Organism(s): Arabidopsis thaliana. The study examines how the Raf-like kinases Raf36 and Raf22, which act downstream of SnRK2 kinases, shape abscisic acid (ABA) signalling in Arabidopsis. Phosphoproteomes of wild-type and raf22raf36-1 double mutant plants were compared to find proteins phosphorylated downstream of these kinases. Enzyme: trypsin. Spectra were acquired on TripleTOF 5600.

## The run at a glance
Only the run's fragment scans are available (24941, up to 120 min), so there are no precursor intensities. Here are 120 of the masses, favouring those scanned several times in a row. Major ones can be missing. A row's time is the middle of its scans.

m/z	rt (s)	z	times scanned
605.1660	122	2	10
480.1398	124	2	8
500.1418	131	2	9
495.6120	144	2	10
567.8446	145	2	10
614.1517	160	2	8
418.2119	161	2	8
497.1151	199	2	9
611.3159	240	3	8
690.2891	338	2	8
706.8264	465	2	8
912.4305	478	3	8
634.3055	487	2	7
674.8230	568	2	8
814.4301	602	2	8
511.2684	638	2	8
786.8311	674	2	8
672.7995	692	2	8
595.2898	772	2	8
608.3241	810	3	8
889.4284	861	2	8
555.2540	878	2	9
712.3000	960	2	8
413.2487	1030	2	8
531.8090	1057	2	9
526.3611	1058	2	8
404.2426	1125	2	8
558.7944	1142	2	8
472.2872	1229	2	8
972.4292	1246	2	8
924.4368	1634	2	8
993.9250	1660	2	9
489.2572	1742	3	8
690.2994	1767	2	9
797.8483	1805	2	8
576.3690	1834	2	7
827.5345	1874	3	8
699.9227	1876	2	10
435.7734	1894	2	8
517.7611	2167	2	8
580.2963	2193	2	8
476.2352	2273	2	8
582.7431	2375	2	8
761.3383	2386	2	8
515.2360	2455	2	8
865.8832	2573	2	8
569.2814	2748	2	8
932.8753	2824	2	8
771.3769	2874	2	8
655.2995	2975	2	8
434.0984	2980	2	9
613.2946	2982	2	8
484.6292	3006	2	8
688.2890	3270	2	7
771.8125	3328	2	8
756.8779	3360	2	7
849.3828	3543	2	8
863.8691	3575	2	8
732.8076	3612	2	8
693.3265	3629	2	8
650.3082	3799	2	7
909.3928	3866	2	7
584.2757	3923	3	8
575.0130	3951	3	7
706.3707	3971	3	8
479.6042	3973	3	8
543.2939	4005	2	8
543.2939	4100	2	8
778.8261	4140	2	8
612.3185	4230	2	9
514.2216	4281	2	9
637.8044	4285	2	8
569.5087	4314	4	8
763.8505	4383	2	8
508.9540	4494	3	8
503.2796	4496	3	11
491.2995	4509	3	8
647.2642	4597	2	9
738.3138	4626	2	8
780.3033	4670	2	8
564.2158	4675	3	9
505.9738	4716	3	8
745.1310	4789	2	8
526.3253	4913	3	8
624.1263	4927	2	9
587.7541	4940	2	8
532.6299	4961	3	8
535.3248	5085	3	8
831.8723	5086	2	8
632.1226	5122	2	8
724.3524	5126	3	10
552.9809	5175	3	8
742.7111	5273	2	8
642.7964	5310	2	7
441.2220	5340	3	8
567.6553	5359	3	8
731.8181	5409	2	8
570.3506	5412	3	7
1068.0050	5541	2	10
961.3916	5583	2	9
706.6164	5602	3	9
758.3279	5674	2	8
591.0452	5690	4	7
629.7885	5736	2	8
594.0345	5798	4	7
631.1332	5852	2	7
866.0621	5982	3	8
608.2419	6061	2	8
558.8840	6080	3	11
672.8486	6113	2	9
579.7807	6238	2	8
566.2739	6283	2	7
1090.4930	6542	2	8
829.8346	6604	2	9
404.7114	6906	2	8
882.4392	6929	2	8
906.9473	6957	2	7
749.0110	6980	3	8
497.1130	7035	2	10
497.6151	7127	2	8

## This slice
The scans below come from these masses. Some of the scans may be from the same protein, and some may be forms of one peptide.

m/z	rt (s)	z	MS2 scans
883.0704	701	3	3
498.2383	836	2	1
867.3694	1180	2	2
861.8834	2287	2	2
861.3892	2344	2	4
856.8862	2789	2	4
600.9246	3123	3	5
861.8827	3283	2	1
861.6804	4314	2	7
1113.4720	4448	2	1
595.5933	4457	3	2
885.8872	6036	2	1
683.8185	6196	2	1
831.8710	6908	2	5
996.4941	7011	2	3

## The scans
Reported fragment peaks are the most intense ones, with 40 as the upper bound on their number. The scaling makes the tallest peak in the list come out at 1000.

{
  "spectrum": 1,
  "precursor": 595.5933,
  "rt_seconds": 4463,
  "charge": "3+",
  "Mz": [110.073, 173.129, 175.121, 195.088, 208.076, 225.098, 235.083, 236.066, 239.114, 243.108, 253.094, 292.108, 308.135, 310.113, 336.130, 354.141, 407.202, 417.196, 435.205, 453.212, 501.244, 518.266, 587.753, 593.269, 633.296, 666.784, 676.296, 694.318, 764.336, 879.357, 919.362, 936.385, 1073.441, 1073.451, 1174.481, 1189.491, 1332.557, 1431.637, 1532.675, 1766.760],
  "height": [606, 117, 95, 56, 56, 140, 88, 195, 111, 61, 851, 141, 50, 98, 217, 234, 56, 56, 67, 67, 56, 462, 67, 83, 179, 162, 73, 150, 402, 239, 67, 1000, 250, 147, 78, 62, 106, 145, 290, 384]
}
Candidates, best first:
1. DHTVSATHGDMDQNTR, high, 99%
Explained peaks: y8 = 936.385, b2 = 253.094, imm. H = 110.073, y4 = 518.266, y6 = 764.336, y14 = 1532.675, y9 = 1073.441, y7 = 879.357, b3 = 354.141, b3-18 = 336.130, y5 = 633.296, y12^2 = 666.784, b7-18 = 694.318, y13 = 1431.637, a2 = 225.098, HT internal = 239.114, y12 = 1332.557, HGD internal = 310.113, y1 = 175.121, b2-18 = 235.083, b6-18 = 593.269, y10 = 1174.481, b4-18 = 435.205, b4 = 453.212, y10^2 = 587.753, y8-17 = 919.362, QN internal = 243.108, HG internal = 195.088, y4-17 = 501.244

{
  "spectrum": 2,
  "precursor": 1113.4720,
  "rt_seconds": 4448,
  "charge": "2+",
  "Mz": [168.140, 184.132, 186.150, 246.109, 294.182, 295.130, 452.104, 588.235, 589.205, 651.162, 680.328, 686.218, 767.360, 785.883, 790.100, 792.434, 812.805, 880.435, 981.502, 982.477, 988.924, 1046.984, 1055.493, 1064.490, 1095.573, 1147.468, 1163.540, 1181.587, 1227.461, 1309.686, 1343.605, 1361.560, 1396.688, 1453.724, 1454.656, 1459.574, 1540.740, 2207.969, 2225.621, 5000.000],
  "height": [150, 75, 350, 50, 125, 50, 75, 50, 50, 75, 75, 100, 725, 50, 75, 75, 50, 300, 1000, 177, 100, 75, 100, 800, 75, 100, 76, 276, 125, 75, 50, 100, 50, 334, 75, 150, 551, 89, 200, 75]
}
Candidates, best first:
1. NSTS[Phospho]SESGSQSITLSQEEFK, very low, 35%
2. NS[Phospho]TSSESGSQSITLSQEEFK, very low, 30%
3. NST[Phospho]SSESGSQSITLSQEEFK, very low, 20%
4. NSTSS[Phospho]ESGSQSITLSQEEFK, very low, 15%
Too few site-determining ions to place the modification firmly.
Explained peaks, assuming the first: y8 = 981.502, prec-98^2 = 1064.490, y6 = 767.360, y14 = 1540.740, y13 = 1453.724, y7 = 880.435, y10 = 1181.587, b14 = 1459.574, y2 = 294.182, b12-18 = 1227.461, b12-98 = 1147.468, y5 = 680.328, y11 = 1309.686, b6-98 = 588.235, y12 = 1396.688

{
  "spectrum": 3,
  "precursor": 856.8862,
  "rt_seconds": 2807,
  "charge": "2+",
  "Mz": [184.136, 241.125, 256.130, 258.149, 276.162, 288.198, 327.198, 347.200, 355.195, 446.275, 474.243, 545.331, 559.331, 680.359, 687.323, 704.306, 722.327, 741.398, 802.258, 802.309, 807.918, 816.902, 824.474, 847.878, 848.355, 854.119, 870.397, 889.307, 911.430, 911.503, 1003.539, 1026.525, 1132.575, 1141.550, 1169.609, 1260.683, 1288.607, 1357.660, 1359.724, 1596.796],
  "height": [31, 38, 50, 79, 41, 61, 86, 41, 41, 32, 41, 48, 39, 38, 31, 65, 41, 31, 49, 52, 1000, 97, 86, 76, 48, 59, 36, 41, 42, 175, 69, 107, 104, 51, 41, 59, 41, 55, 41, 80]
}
Candidates, best first:
1. TRS[Phospho]FDDSPPAAAELR, medium, 80%
2. T[Phospho]RSFDDSPPAAAELR, very low, 20%
Too few site-determining ions to place the modification firmly.
Explained peaks, assuming the first: y9 = 911.503, y10 = 1026.525, y8 = 824.474, prec-18^2 = 847.878, b6-98 = 704.306, y2 = 288.198, y13-98 = 1357.660, y11 = 1141.550, y12 = 1288.607, b4-98 = 474.243, b7 = 889.307, y5 = 559.331, b2-17 = 241.125

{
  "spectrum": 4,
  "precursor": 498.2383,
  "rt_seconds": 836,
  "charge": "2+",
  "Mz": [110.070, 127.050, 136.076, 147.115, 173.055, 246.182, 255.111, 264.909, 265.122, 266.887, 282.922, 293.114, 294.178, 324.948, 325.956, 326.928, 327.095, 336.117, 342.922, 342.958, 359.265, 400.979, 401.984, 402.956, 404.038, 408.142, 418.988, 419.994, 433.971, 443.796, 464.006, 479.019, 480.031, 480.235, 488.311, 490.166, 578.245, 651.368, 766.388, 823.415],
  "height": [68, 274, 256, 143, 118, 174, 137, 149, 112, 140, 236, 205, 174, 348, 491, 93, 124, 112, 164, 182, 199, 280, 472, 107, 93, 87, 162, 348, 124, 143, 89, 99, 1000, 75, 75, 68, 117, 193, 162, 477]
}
Candidates, best first:
1. GDGDYELVK, high, 99%
Explained peaks: y7 = 823.415, imm. Y = 136.076, y3 = 359.265, y5 = 651.368, y2 = 246.182, y6 = 766.388, y1 = 147.115, b4-18 = 327.095, b2 = 173.055, GDY internal = 336.117, DYE internal = 408.142, y4 = 488.311, b5-18 = 490.166

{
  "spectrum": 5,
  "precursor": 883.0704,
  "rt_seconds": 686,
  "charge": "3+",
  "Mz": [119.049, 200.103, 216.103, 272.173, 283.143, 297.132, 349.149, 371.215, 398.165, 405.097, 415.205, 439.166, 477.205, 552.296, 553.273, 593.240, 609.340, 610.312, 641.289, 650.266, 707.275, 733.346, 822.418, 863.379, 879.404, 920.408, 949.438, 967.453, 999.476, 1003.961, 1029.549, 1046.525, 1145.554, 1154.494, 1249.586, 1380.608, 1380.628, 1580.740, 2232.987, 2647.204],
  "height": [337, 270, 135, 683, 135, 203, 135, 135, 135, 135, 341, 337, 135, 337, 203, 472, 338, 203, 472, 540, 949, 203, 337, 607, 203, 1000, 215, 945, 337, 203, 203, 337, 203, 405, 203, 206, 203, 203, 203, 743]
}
Candidates, best first:
1. AQNTPEPASAPANMLSFGGVGGPGS[Phospho]PR, high, 99%
Explained peaks: y10 = 920.408, y7 = 707.275, b10 = 967.453, prec = 2647.204, y2 = 272.173, y9 = 863.379, y6 = 650.266, y5 = 593.240, b6 = 641.289, y12 = 1154.494, y3 = 439.166, y6-98 = 552.296, y10-98 = 822.418, b2 = 200.103, b10-18 = 949.438, y14-18 = 1380.608, y21^2 = 1003.961, b13 = 1249.586, b14 = 1380.628, b16 = 1580.740, y23 = 2232.987, PAN internal = 283.143, SFGG internal = 349.149, b4-17 = 398.165

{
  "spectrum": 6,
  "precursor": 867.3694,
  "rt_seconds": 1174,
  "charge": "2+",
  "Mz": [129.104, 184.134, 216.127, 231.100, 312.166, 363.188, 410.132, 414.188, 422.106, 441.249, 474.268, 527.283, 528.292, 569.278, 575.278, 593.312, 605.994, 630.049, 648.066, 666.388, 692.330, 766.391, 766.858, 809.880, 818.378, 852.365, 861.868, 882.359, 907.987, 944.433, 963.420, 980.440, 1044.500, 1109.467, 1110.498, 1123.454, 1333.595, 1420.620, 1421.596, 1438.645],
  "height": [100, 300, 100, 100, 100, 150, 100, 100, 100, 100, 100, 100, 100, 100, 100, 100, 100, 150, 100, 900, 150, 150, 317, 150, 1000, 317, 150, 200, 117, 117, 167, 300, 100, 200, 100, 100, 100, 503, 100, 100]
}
Candidates, best first:
1. S[Phospho]KSELEQC[Carbamidomethyl]VTEESK, low, 55%
2. SKS[Phospho]ELEQC[Carbamidomethyl]VTEESK, very low, 35%
Too few site-determining ions to place the modification firmly.
Explained peaks, assuming the first: prec-98^2 = 818.378, y12-18 = 1420.620, y7 = 852.365, y8 = 980.440, b7 = 882.359, y9 = 1109.467, y8-17 = 963.420, y3 = 363.188, TE internal = 231.100, b5-98 = 527.283, y5-18 = 575.278, b9-18 = 1123.454, y11-18 = 1333.595, y12-17 = 1421.596, y12 = 1438.645

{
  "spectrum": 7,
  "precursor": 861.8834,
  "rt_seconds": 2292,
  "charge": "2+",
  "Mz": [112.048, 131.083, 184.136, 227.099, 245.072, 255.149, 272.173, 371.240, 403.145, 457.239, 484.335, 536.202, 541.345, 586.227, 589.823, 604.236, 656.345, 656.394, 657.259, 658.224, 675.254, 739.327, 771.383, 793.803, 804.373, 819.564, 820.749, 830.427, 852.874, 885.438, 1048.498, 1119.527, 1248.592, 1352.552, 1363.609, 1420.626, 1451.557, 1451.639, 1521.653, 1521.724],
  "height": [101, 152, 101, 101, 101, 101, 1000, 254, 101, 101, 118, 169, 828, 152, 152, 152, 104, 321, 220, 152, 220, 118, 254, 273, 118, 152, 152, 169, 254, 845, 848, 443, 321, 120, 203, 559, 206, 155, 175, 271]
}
Candidates, best first:
1. NSTGDEAYNDN[Deamidated]GLVPR, high, 99%
Explained peaks: y2 = 272.173, y9 = 1048.498, y8 = 885.438, y5 = 541.345, y13 = 1420.626, y10 = 1119.527, y11 = 1248.592, y3 = 371.240, y7 = 771.383, prec-18^2 = 852.874, b7-18 = 657.259, b7 = 675.254, b14 = 1451.557, y12 = 1363.609, y14 = 1521.653, b7-17 = 658.224, y2-17 = 255.149, TGDE internal = 403.145

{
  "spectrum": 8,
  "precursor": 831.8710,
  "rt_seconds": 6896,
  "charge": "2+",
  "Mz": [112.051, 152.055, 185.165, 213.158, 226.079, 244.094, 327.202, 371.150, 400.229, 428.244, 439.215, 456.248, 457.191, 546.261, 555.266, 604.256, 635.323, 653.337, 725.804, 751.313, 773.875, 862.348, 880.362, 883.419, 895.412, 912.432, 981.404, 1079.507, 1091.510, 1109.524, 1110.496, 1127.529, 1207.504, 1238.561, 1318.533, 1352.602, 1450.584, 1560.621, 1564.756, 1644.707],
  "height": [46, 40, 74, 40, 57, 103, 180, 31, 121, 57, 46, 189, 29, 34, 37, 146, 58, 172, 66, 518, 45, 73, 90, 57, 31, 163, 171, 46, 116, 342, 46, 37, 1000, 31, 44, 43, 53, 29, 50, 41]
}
Candidates, best first:
1. LVNEPETEPSS[Phospho]PQR, fairly high, 85%
2. LVNEPETEPS[Phospho]SPQR, very low, 10%
Too few site-determining ions to place the modification firmly.
Explained peaks, assuming the first: y10 = 1207.504, y6 = 751.313, y10-98 = 1109.524, b4 = 456.248, b3 = 327.202, y6-98 = 653.337, y8 = 981.404, b8 = 912.432, y10^2 = 604.256, y3 = 400.229, NE internal = 244.094, y7 = 880.362, a2 = 185.165, y7-18 = 862.348, y12^2 = 725.804, y8-98 = 883.419, y12 = 1450.584, b4-17 = 439.215, b10-17 = 1079.507, y11-18 = 1318.533, y12-98 = 1352.602, b2 = 213.158, y10-98^2 = 555.266, b8-17 = 895.412, y11-98 = 1238.561, EPET internal = 457.191

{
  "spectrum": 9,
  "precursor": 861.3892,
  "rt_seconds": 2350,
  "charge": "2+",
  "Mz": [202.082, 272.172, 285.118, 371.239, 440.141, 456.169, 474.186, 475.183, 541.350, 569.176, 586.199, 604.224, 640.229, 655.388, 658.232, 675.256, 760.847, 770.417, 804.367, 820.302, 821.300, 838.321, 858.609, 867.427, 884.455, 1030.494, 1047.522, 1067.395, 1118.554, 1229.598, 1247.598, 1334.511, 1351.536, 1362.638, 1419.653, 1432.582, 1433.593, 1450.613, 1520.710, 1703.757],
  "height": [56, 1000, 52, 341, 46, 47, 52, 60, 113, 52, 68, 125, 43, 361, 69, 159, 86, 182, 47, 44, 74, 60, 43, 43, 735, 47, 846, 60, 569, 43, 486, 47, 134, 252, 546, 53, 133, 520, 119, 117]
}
Against scan 7, the neutral mass is about 0.99 Da lighter. The peaks in common include scan 7's b7, y2, y3 and y5. Moved by the same mass: that scan's y8 to 884.455, y9 to 1047.522, y10 to 1118.554, y11 to 1247.598, y12 to 1362.638.
Candidates, best first:
1. NSTGDEAYNDNGLVPR, high, 99%
Explained peaks: y2 = 272.172, y9 = 1047.522, y8 = 884.455, y10 = 1118.554, y13 = 1419.653, b14 = 1450.613, y11 = 1247.598, y6 = 655.388, y3 = 371.239, y12 = 1362.638, y7 = 770.417, b7 = 675.256, b13 = 1351.536, b14-17 = 1433.593, b6 = 604.224, y14 = 1520.710, y5 = 541.350, y14^2 = 760.847, b8-17 = 821.300, b7-17 = 658.232, b6-18 = 586.199, b10 = 1067.395, b5 = 475.183, b8 = 838.321, b2 = 202.082, b14-18 = 1432.582, b3-18 = 285.118, y15^2 = 804.367, y9-17 = 1030.494, b13-17 = 1334.511, b8-18 = 820.302, y11-18 = 1229.598, y8-17 = 867.427

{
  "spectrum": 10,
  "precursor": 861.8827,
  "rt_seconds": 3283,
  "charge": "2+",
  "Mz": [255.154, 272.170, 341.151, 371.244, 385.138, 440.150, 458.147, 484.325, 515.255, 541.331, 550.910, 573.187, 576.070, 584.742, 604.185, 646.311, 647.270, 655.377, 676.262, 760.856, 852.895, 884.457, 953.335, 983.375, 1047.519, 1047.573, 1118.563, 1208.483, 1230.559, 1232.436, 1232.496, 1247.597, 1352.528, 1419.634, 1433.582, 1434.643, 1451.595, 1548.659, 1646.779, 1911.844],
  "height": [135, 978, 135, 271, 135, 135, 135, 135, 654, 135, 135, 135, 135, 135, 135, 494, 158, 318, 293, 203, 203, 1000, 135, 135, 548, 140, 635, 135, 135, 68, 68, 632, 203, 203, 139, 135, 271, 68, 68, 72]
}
Against scan 9, this peptide measures about 0.99 Da heavier. The peaks in common include that scan's y3, y6, y8, y9, y10, y11, y13 and y14^2. Moved by the same mass: that scan's b13 to 1352.528, b14 to 1451.595.
Candidates, best first:
1. N[Deamidated]STGDEAYNDNGLVPR, fairly high, 95%
Explained peaks: y8 = 884.457, y2 = 272.170, y9-18^2 = 515.255, y10 = 1118.563, y11 = 1247.597, y9 = 1047.519, y6 = 655.377, y3 = 371.244, b14 = 1451.595, y14^2 = 760.856, b13 = 1352.528, y13 = 1419.634, b14-18 = 1433.582, b5-18 = 458.147, y4 = 484.325, b9 = 953.335, y11-17 = 1230.559, b15 = 1548.659

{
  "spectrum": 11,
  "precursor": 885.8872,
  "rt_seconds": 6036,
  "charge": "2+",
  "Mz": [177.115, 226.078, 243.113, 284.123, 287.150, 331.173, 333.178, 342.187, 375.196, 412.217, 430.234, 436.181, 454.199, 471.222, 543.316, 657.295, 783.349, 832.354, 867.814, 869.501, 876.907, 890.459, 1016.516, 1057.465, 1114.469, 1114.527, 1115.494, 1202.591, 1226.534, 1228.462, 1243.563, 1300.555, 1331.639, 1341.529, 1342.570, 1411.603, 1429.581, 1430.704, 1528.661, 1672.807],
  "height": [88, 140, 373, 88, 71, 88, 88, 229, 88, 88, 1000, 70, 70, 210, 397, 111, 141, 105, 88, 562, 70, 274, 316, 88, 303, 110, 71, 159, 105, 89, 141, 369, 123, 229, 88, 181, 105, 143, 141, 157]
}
Candidates, best first:
1. NQVEWGS[Phospho]PSYLPGEK, high, 99%
Explained peaks: y4 = 430.234, y5 = 543.316, b2 = 243.113, y11 = 1300.555, y10-98 = 1016.516, y10 = 1114.469, y8 = 890.459, b11 = 1341.529, b4 = 471.222, y12-18 = 1411.603, y11-98 = 1202.591, y13-98 = 1430.704, y13 = 1528.661, b7-98 = 783.349, b11-98 = 1243.563, b2-17 = 226.078, y12-98 = 1331.639, b5 = 657.295, y12 = 1429.581, b10 = 1228.462, PGE internal = 284.123, y3 = 333.178, y4-18 = 412.217, y9 = 1057.465, b4-17 = 454.199

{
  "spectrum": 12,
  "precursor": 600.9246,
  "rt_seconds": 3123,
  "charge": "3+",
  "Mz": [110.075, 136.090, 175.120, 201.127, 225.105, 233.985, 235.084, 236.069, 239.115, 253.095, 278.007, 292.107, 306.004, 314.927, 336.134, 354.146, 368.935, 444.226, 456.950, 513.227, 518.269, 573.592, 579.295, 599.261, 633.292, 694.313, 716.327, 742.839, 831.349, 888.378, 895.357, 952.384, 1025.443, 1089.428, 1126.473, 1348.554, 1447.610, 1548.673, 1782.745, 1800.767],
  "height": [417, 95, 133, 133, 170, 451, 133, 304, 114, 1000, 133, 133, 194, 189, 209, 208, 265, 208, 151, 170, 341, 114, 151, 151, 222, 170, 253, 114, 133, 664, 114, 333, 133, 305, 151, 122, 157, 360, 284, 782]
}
Compared with scan 1, this peptide measures about 15.99 Da heavier. Recurring here: scan 1's b2, b3, y1, y4 and y5. Shifted by that mass: that scan's y7 to 895.357, y8 to 952.384, y9 to 1089.428, y12 to 1348.554, y13 to 1447.610.
Candidates, best first:
1. DHTVSATHGDM[Oxidation]DQNTR, high, 99%
Explained peaks: b2 = 253.095, prec = 1800.767, y8-64 = 888.378, y14 = 1548.673, y4 = 518.269, y8 = 952.384, y9 = 1089.428, y5 = 633.292, b3-18 = 336.134, b3 = 354.146, b7-18 = 694.313, y13 = 1447.610, y1 = 175.120, b2-18 = 235.084, y9-64 = 1025.443, y12 = 1348.554, y7 = 895.357

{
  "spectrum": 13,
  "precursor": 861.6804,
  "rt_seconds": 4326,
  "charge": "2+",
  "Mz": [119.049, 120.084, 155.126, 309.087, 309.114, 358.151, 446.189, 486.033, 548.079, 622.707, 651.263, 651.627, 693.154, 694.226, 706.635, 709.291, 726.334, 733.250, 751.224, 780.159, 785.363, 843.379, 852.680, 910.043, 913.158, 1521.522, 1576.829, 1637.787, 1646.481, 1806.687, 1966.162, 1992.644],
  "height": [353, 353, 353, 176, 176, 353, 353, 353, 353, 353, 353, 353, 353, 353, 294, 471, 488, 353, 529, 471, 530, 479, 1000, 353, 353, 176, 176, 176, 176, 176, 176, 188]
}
Candidates, best first: not identified

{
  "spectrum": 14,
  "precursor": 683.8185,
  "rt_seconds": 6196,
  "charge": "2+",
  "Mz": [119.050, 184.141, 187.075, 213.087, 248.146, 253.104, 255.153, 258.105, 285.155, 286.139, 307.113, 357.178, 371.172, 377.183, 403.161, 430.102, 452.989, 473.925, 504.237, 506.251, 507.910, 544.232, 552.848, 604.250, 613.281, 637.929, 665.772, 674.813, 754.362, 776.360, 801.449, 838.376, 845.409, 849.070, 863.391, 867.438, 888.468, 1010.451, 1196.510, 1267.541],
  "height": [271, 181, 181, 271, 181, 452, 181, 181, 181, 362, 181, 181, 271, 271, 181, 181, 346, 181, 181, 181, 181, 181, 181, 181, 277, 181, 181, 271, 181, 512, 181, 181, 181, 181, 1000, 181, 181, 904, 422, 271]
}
Candidates, best first:
1. VADAFSYLETNH, high, 99%
Explained peaks: y7 = 863.391, y8 = 1010.451, y6 = 776.360, y10 = 1196.510, b3 = 286.139, y3 = 371.172, prec-18^2 = 674.813, y11 = 1267.541, b4 = 357.178, b5 = 504.237, b8 = 867.438

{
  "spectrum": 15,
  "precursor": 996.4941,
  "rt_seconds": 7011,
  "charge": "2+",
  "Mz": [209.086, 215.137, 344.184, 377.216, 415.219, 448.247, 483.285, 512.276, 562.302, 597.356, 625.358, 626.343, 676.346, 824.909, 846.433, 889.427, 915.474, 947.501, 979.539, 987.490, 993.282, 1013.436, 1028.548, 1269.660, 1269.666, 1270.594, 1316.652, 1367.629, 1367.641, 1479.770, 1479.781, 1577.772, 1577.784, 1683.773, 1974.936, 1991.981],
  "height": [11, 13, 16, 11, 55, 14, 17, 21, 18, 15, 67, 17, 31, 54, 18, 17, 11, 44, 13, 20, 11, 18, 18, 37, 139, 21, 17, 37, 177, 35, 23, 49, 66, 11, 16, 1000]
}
Candidates, best first:
1. TLEAPLPGSLS[Phospho]AVNNATTR, high, 99%
Explained peaks: prec = 1991.981, b6 = 625.358, b4 = 415.219, y16^2 = 824.909, y15 = 1577.772, prec-98^2 = 947.501, y13 = 1367.629, y13-98 = 1269.660, y6 = 676.346, y15-98 = 1479.781, y12 = 1270.594, b5 = 512.276, prec-18^2 = 987.490, y8 = 846.433, y5 = 562.302, y9 = 1013.436, y10-98 = 1028.548, y17^2 = 889.427, b13 = 1316.652, b3 = 344.184, y4 = 448.247, b2 = 215.137, b10 = 979.539, y3 = 377.216, y9-98 = 915.474

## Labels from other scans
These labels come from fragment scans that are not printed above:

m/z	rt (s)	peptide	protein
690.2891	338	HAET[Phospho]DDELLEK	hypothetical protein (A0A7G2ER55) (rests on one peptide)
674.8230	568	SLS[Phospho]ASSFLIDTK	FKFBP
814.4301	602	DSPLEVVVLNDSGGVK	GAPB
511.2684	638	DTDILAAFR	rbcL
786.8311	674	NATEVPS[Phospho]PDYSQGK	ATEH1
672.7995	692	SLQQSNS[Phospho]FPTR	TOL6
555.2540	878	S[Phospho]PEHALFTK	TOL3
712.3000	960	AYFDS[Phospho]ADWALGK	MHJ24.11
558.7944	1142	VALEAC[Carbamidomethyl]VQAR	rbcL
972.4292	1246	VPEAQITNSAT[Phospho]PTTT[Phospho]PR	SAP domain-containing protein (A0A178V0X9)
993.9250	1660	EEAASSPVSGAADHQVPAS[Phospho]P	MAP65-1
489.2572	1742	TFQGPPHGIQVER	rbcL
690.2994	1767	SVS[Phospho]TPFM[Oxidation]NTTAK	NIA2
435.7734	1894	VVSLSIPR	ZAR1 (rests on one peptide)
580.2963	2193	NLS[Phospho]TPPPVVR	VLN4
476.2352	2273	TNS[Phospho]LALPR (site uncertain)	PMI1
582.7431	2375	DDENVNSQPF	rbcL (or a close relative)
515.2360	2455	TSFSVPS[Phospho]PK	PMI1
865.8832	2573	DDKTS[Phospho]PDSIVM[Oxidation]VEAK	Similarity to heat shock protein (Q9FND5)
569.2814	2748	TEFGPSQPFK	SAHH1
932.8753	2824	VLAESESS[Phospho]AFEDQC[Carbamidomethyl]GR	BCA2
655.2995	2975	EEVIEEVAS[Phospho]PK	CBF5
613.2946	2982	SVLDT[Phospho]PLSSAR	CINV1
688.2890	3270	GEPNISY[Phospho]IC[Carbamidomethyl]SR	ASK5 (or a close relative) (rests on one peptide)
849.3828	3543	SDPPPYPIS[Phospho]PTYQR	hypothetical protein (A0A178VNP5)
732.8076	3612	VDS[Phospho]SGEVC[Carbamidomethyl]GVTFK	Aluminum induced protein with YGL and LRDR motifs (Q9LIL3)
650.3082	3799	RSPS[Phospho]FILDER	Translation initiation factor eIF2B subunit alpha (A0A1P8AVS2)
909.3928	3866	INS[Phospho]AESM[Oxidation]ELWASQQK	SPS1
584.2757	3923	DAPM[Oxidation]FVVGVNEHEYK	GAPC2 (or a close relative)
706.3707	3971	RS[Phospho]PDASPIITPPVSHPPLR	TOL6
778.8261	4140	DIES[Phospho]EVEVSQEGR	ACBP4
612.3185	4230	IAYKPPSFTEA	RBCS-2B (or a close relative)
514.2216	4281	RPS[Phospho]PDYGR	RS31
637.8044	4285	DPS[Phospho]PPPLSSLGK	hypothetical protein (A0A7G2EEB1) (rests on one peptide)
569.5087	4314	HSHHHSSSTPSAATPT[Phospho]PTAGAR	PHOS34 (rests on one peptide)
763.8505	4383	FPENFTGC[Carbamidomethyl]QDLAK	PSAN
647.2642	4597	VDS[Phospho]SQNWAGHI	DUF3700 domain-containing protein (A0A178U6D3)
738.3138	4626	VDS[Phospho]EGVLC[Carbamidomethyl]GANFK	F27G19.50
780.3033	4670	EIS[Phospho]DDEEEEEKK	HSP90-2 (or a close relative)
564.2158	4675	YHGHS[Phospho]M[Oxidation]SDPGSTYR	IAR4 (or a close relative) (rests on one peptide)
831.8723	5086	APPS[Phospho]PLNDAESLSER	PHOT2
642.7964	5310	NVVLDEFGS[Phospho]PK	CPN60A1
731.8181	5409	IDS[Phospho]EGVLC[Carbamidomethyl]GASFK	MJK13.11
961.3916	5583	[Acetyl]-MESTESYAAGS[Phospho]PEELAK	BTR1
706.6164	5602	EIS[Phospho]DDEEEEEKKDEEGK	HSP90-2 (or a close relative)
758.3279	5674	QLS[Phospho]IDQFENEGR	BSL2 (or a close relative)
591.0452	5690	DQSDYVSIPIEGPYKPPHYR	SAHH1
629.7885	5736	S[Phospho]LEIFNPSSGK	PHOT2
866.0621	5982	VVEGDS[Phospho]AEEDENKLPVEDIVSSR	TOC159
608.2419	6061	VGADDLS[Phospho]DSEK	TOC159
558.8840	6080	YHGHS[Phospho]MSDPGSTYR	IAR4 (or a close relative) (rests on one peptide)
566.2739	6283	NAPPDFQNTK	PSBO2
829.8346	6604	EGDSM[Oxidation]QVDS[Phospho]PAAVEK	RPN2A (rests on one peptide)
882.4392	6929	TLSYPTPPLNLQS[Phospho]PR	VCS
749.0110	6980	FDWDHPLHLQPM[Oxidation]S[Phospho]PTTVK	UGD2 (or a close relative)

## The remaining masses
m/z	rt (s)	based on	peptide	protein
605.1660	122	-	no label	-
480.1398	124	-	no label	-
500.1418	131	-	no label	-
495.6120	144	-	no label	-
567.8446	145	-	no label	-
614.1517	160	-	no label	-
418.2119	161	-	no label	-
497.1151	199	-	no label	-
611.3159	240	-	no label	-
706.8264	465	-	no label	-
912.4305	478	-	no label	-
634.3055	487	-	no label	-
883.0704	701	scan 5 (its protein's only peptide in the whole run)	AQNTPEPASAPANMLSFGGVGGPGS[Phospho]PR	AHL13 (rests on one peptide)
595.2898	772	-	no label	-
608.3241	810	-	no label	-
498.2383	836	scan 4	GDGDYELVK	At5g58330
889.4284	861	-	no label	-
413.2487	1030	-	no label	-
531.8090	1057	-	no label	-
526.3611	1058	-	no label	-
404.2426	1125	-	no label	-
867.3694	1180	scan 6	S[Phospho]KSELEQC[Carbamidomethyl]VTEESK (site uncertain)	At5g55860
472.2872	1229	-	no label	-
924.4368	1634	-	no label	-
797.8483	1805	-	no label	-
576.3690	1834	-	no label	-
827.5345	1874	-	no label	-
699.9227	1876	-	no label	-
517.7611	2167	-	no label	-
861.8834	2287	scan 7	NSTGDEAYNDN[Deamidated]GLVPR	HEMB1
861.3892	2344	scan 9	NSTGDEAYNDNGLVPR	HEMB1
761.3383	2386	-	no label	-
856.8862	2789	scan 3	TRS[Phospho]FDDSPPAAAELR (site uncertain)	FAM63A-like protein (DUF544) (Q8LE63)
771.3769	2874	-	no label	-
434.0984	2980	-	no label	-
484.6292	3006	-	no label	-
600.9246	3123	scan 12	DHTVSATHGDM[Oxidation]DQNTR	EIF4A1 (or a close relative)
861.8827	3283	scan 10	N[Deamidated]STGDEAYNDNGLVPR	HEMB1
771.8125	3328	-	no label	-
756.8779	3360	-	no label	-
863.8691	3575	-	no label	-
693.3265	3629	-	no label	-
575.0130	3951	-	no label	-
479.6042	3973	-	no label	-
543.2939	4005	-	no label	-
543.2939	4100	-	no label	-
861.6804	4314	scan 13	no label	-
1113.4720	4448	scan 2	NSTS[Phospho]SESGSQSITLSQEEFK (site uncertain)	At5g55860
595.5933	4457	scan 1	DHTVSATHGDMDQNTR	EIF4A1 (or a close relative)
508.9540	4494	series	probably an ethoxylated polymer, in a series with steps of C2H4O	-
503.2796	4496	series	probably an ethoxylated polymer, in a series with steps of C2H4O	-
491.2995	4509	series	probably an ethoxylated polymer, in a series with steps of C2H4O	-
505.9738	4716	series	probably an ethoxylated polymer, in a series with steps of C2H4O	-
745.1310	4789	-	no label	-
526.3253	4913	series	probably an ethoxylated polymer, in a series with steps of C2H4O	-
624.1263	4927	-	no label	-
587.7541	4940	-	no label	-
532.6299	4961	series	probably an ethoxylated polymer, in a series with steps of C2H4O	-
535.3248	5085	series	probably an ethoxylated polymer, in a series with steps of C2H4O	-
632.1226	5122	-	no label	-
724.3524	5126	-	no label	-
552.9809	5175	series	probably an ethoxylated polymer, in a series with steps of C2H4O	-
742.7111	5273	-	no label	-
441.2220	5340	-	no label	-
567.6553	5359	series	probably an ethoxylated polymer, in a series with steps of C2H4O	-
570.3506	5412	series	probably an ethoxylated polymer, in a series with steps of C2H4O	-
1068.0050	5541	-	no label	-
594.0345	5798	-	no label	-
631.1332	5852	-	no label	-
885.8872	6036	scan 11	NQVEWGS[Phospho]PSYLPGEK	At5g55860
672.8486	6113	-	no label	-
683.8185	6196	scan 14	VADAFSYLETNH	AOR
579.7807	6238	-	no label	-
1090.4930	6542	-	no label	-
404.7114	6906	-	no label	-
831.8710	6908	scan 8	LVNEPETEPSS[Phospho]PQR (site uncertain)	BRM
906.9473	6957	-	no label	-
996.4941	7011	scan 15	TLEAPLPGSLS[Phospho]AVNNATTR	ACBP4
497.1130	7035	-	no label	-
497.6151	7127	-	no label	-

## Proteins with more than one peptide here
- Scans 2, 6 and 11: 3 peptides of WEB family protein At5g55860 (At5g55860, Q9LVQ4). These scans cover residues 367-380, 467-486 and 633-647 of its 649 residues.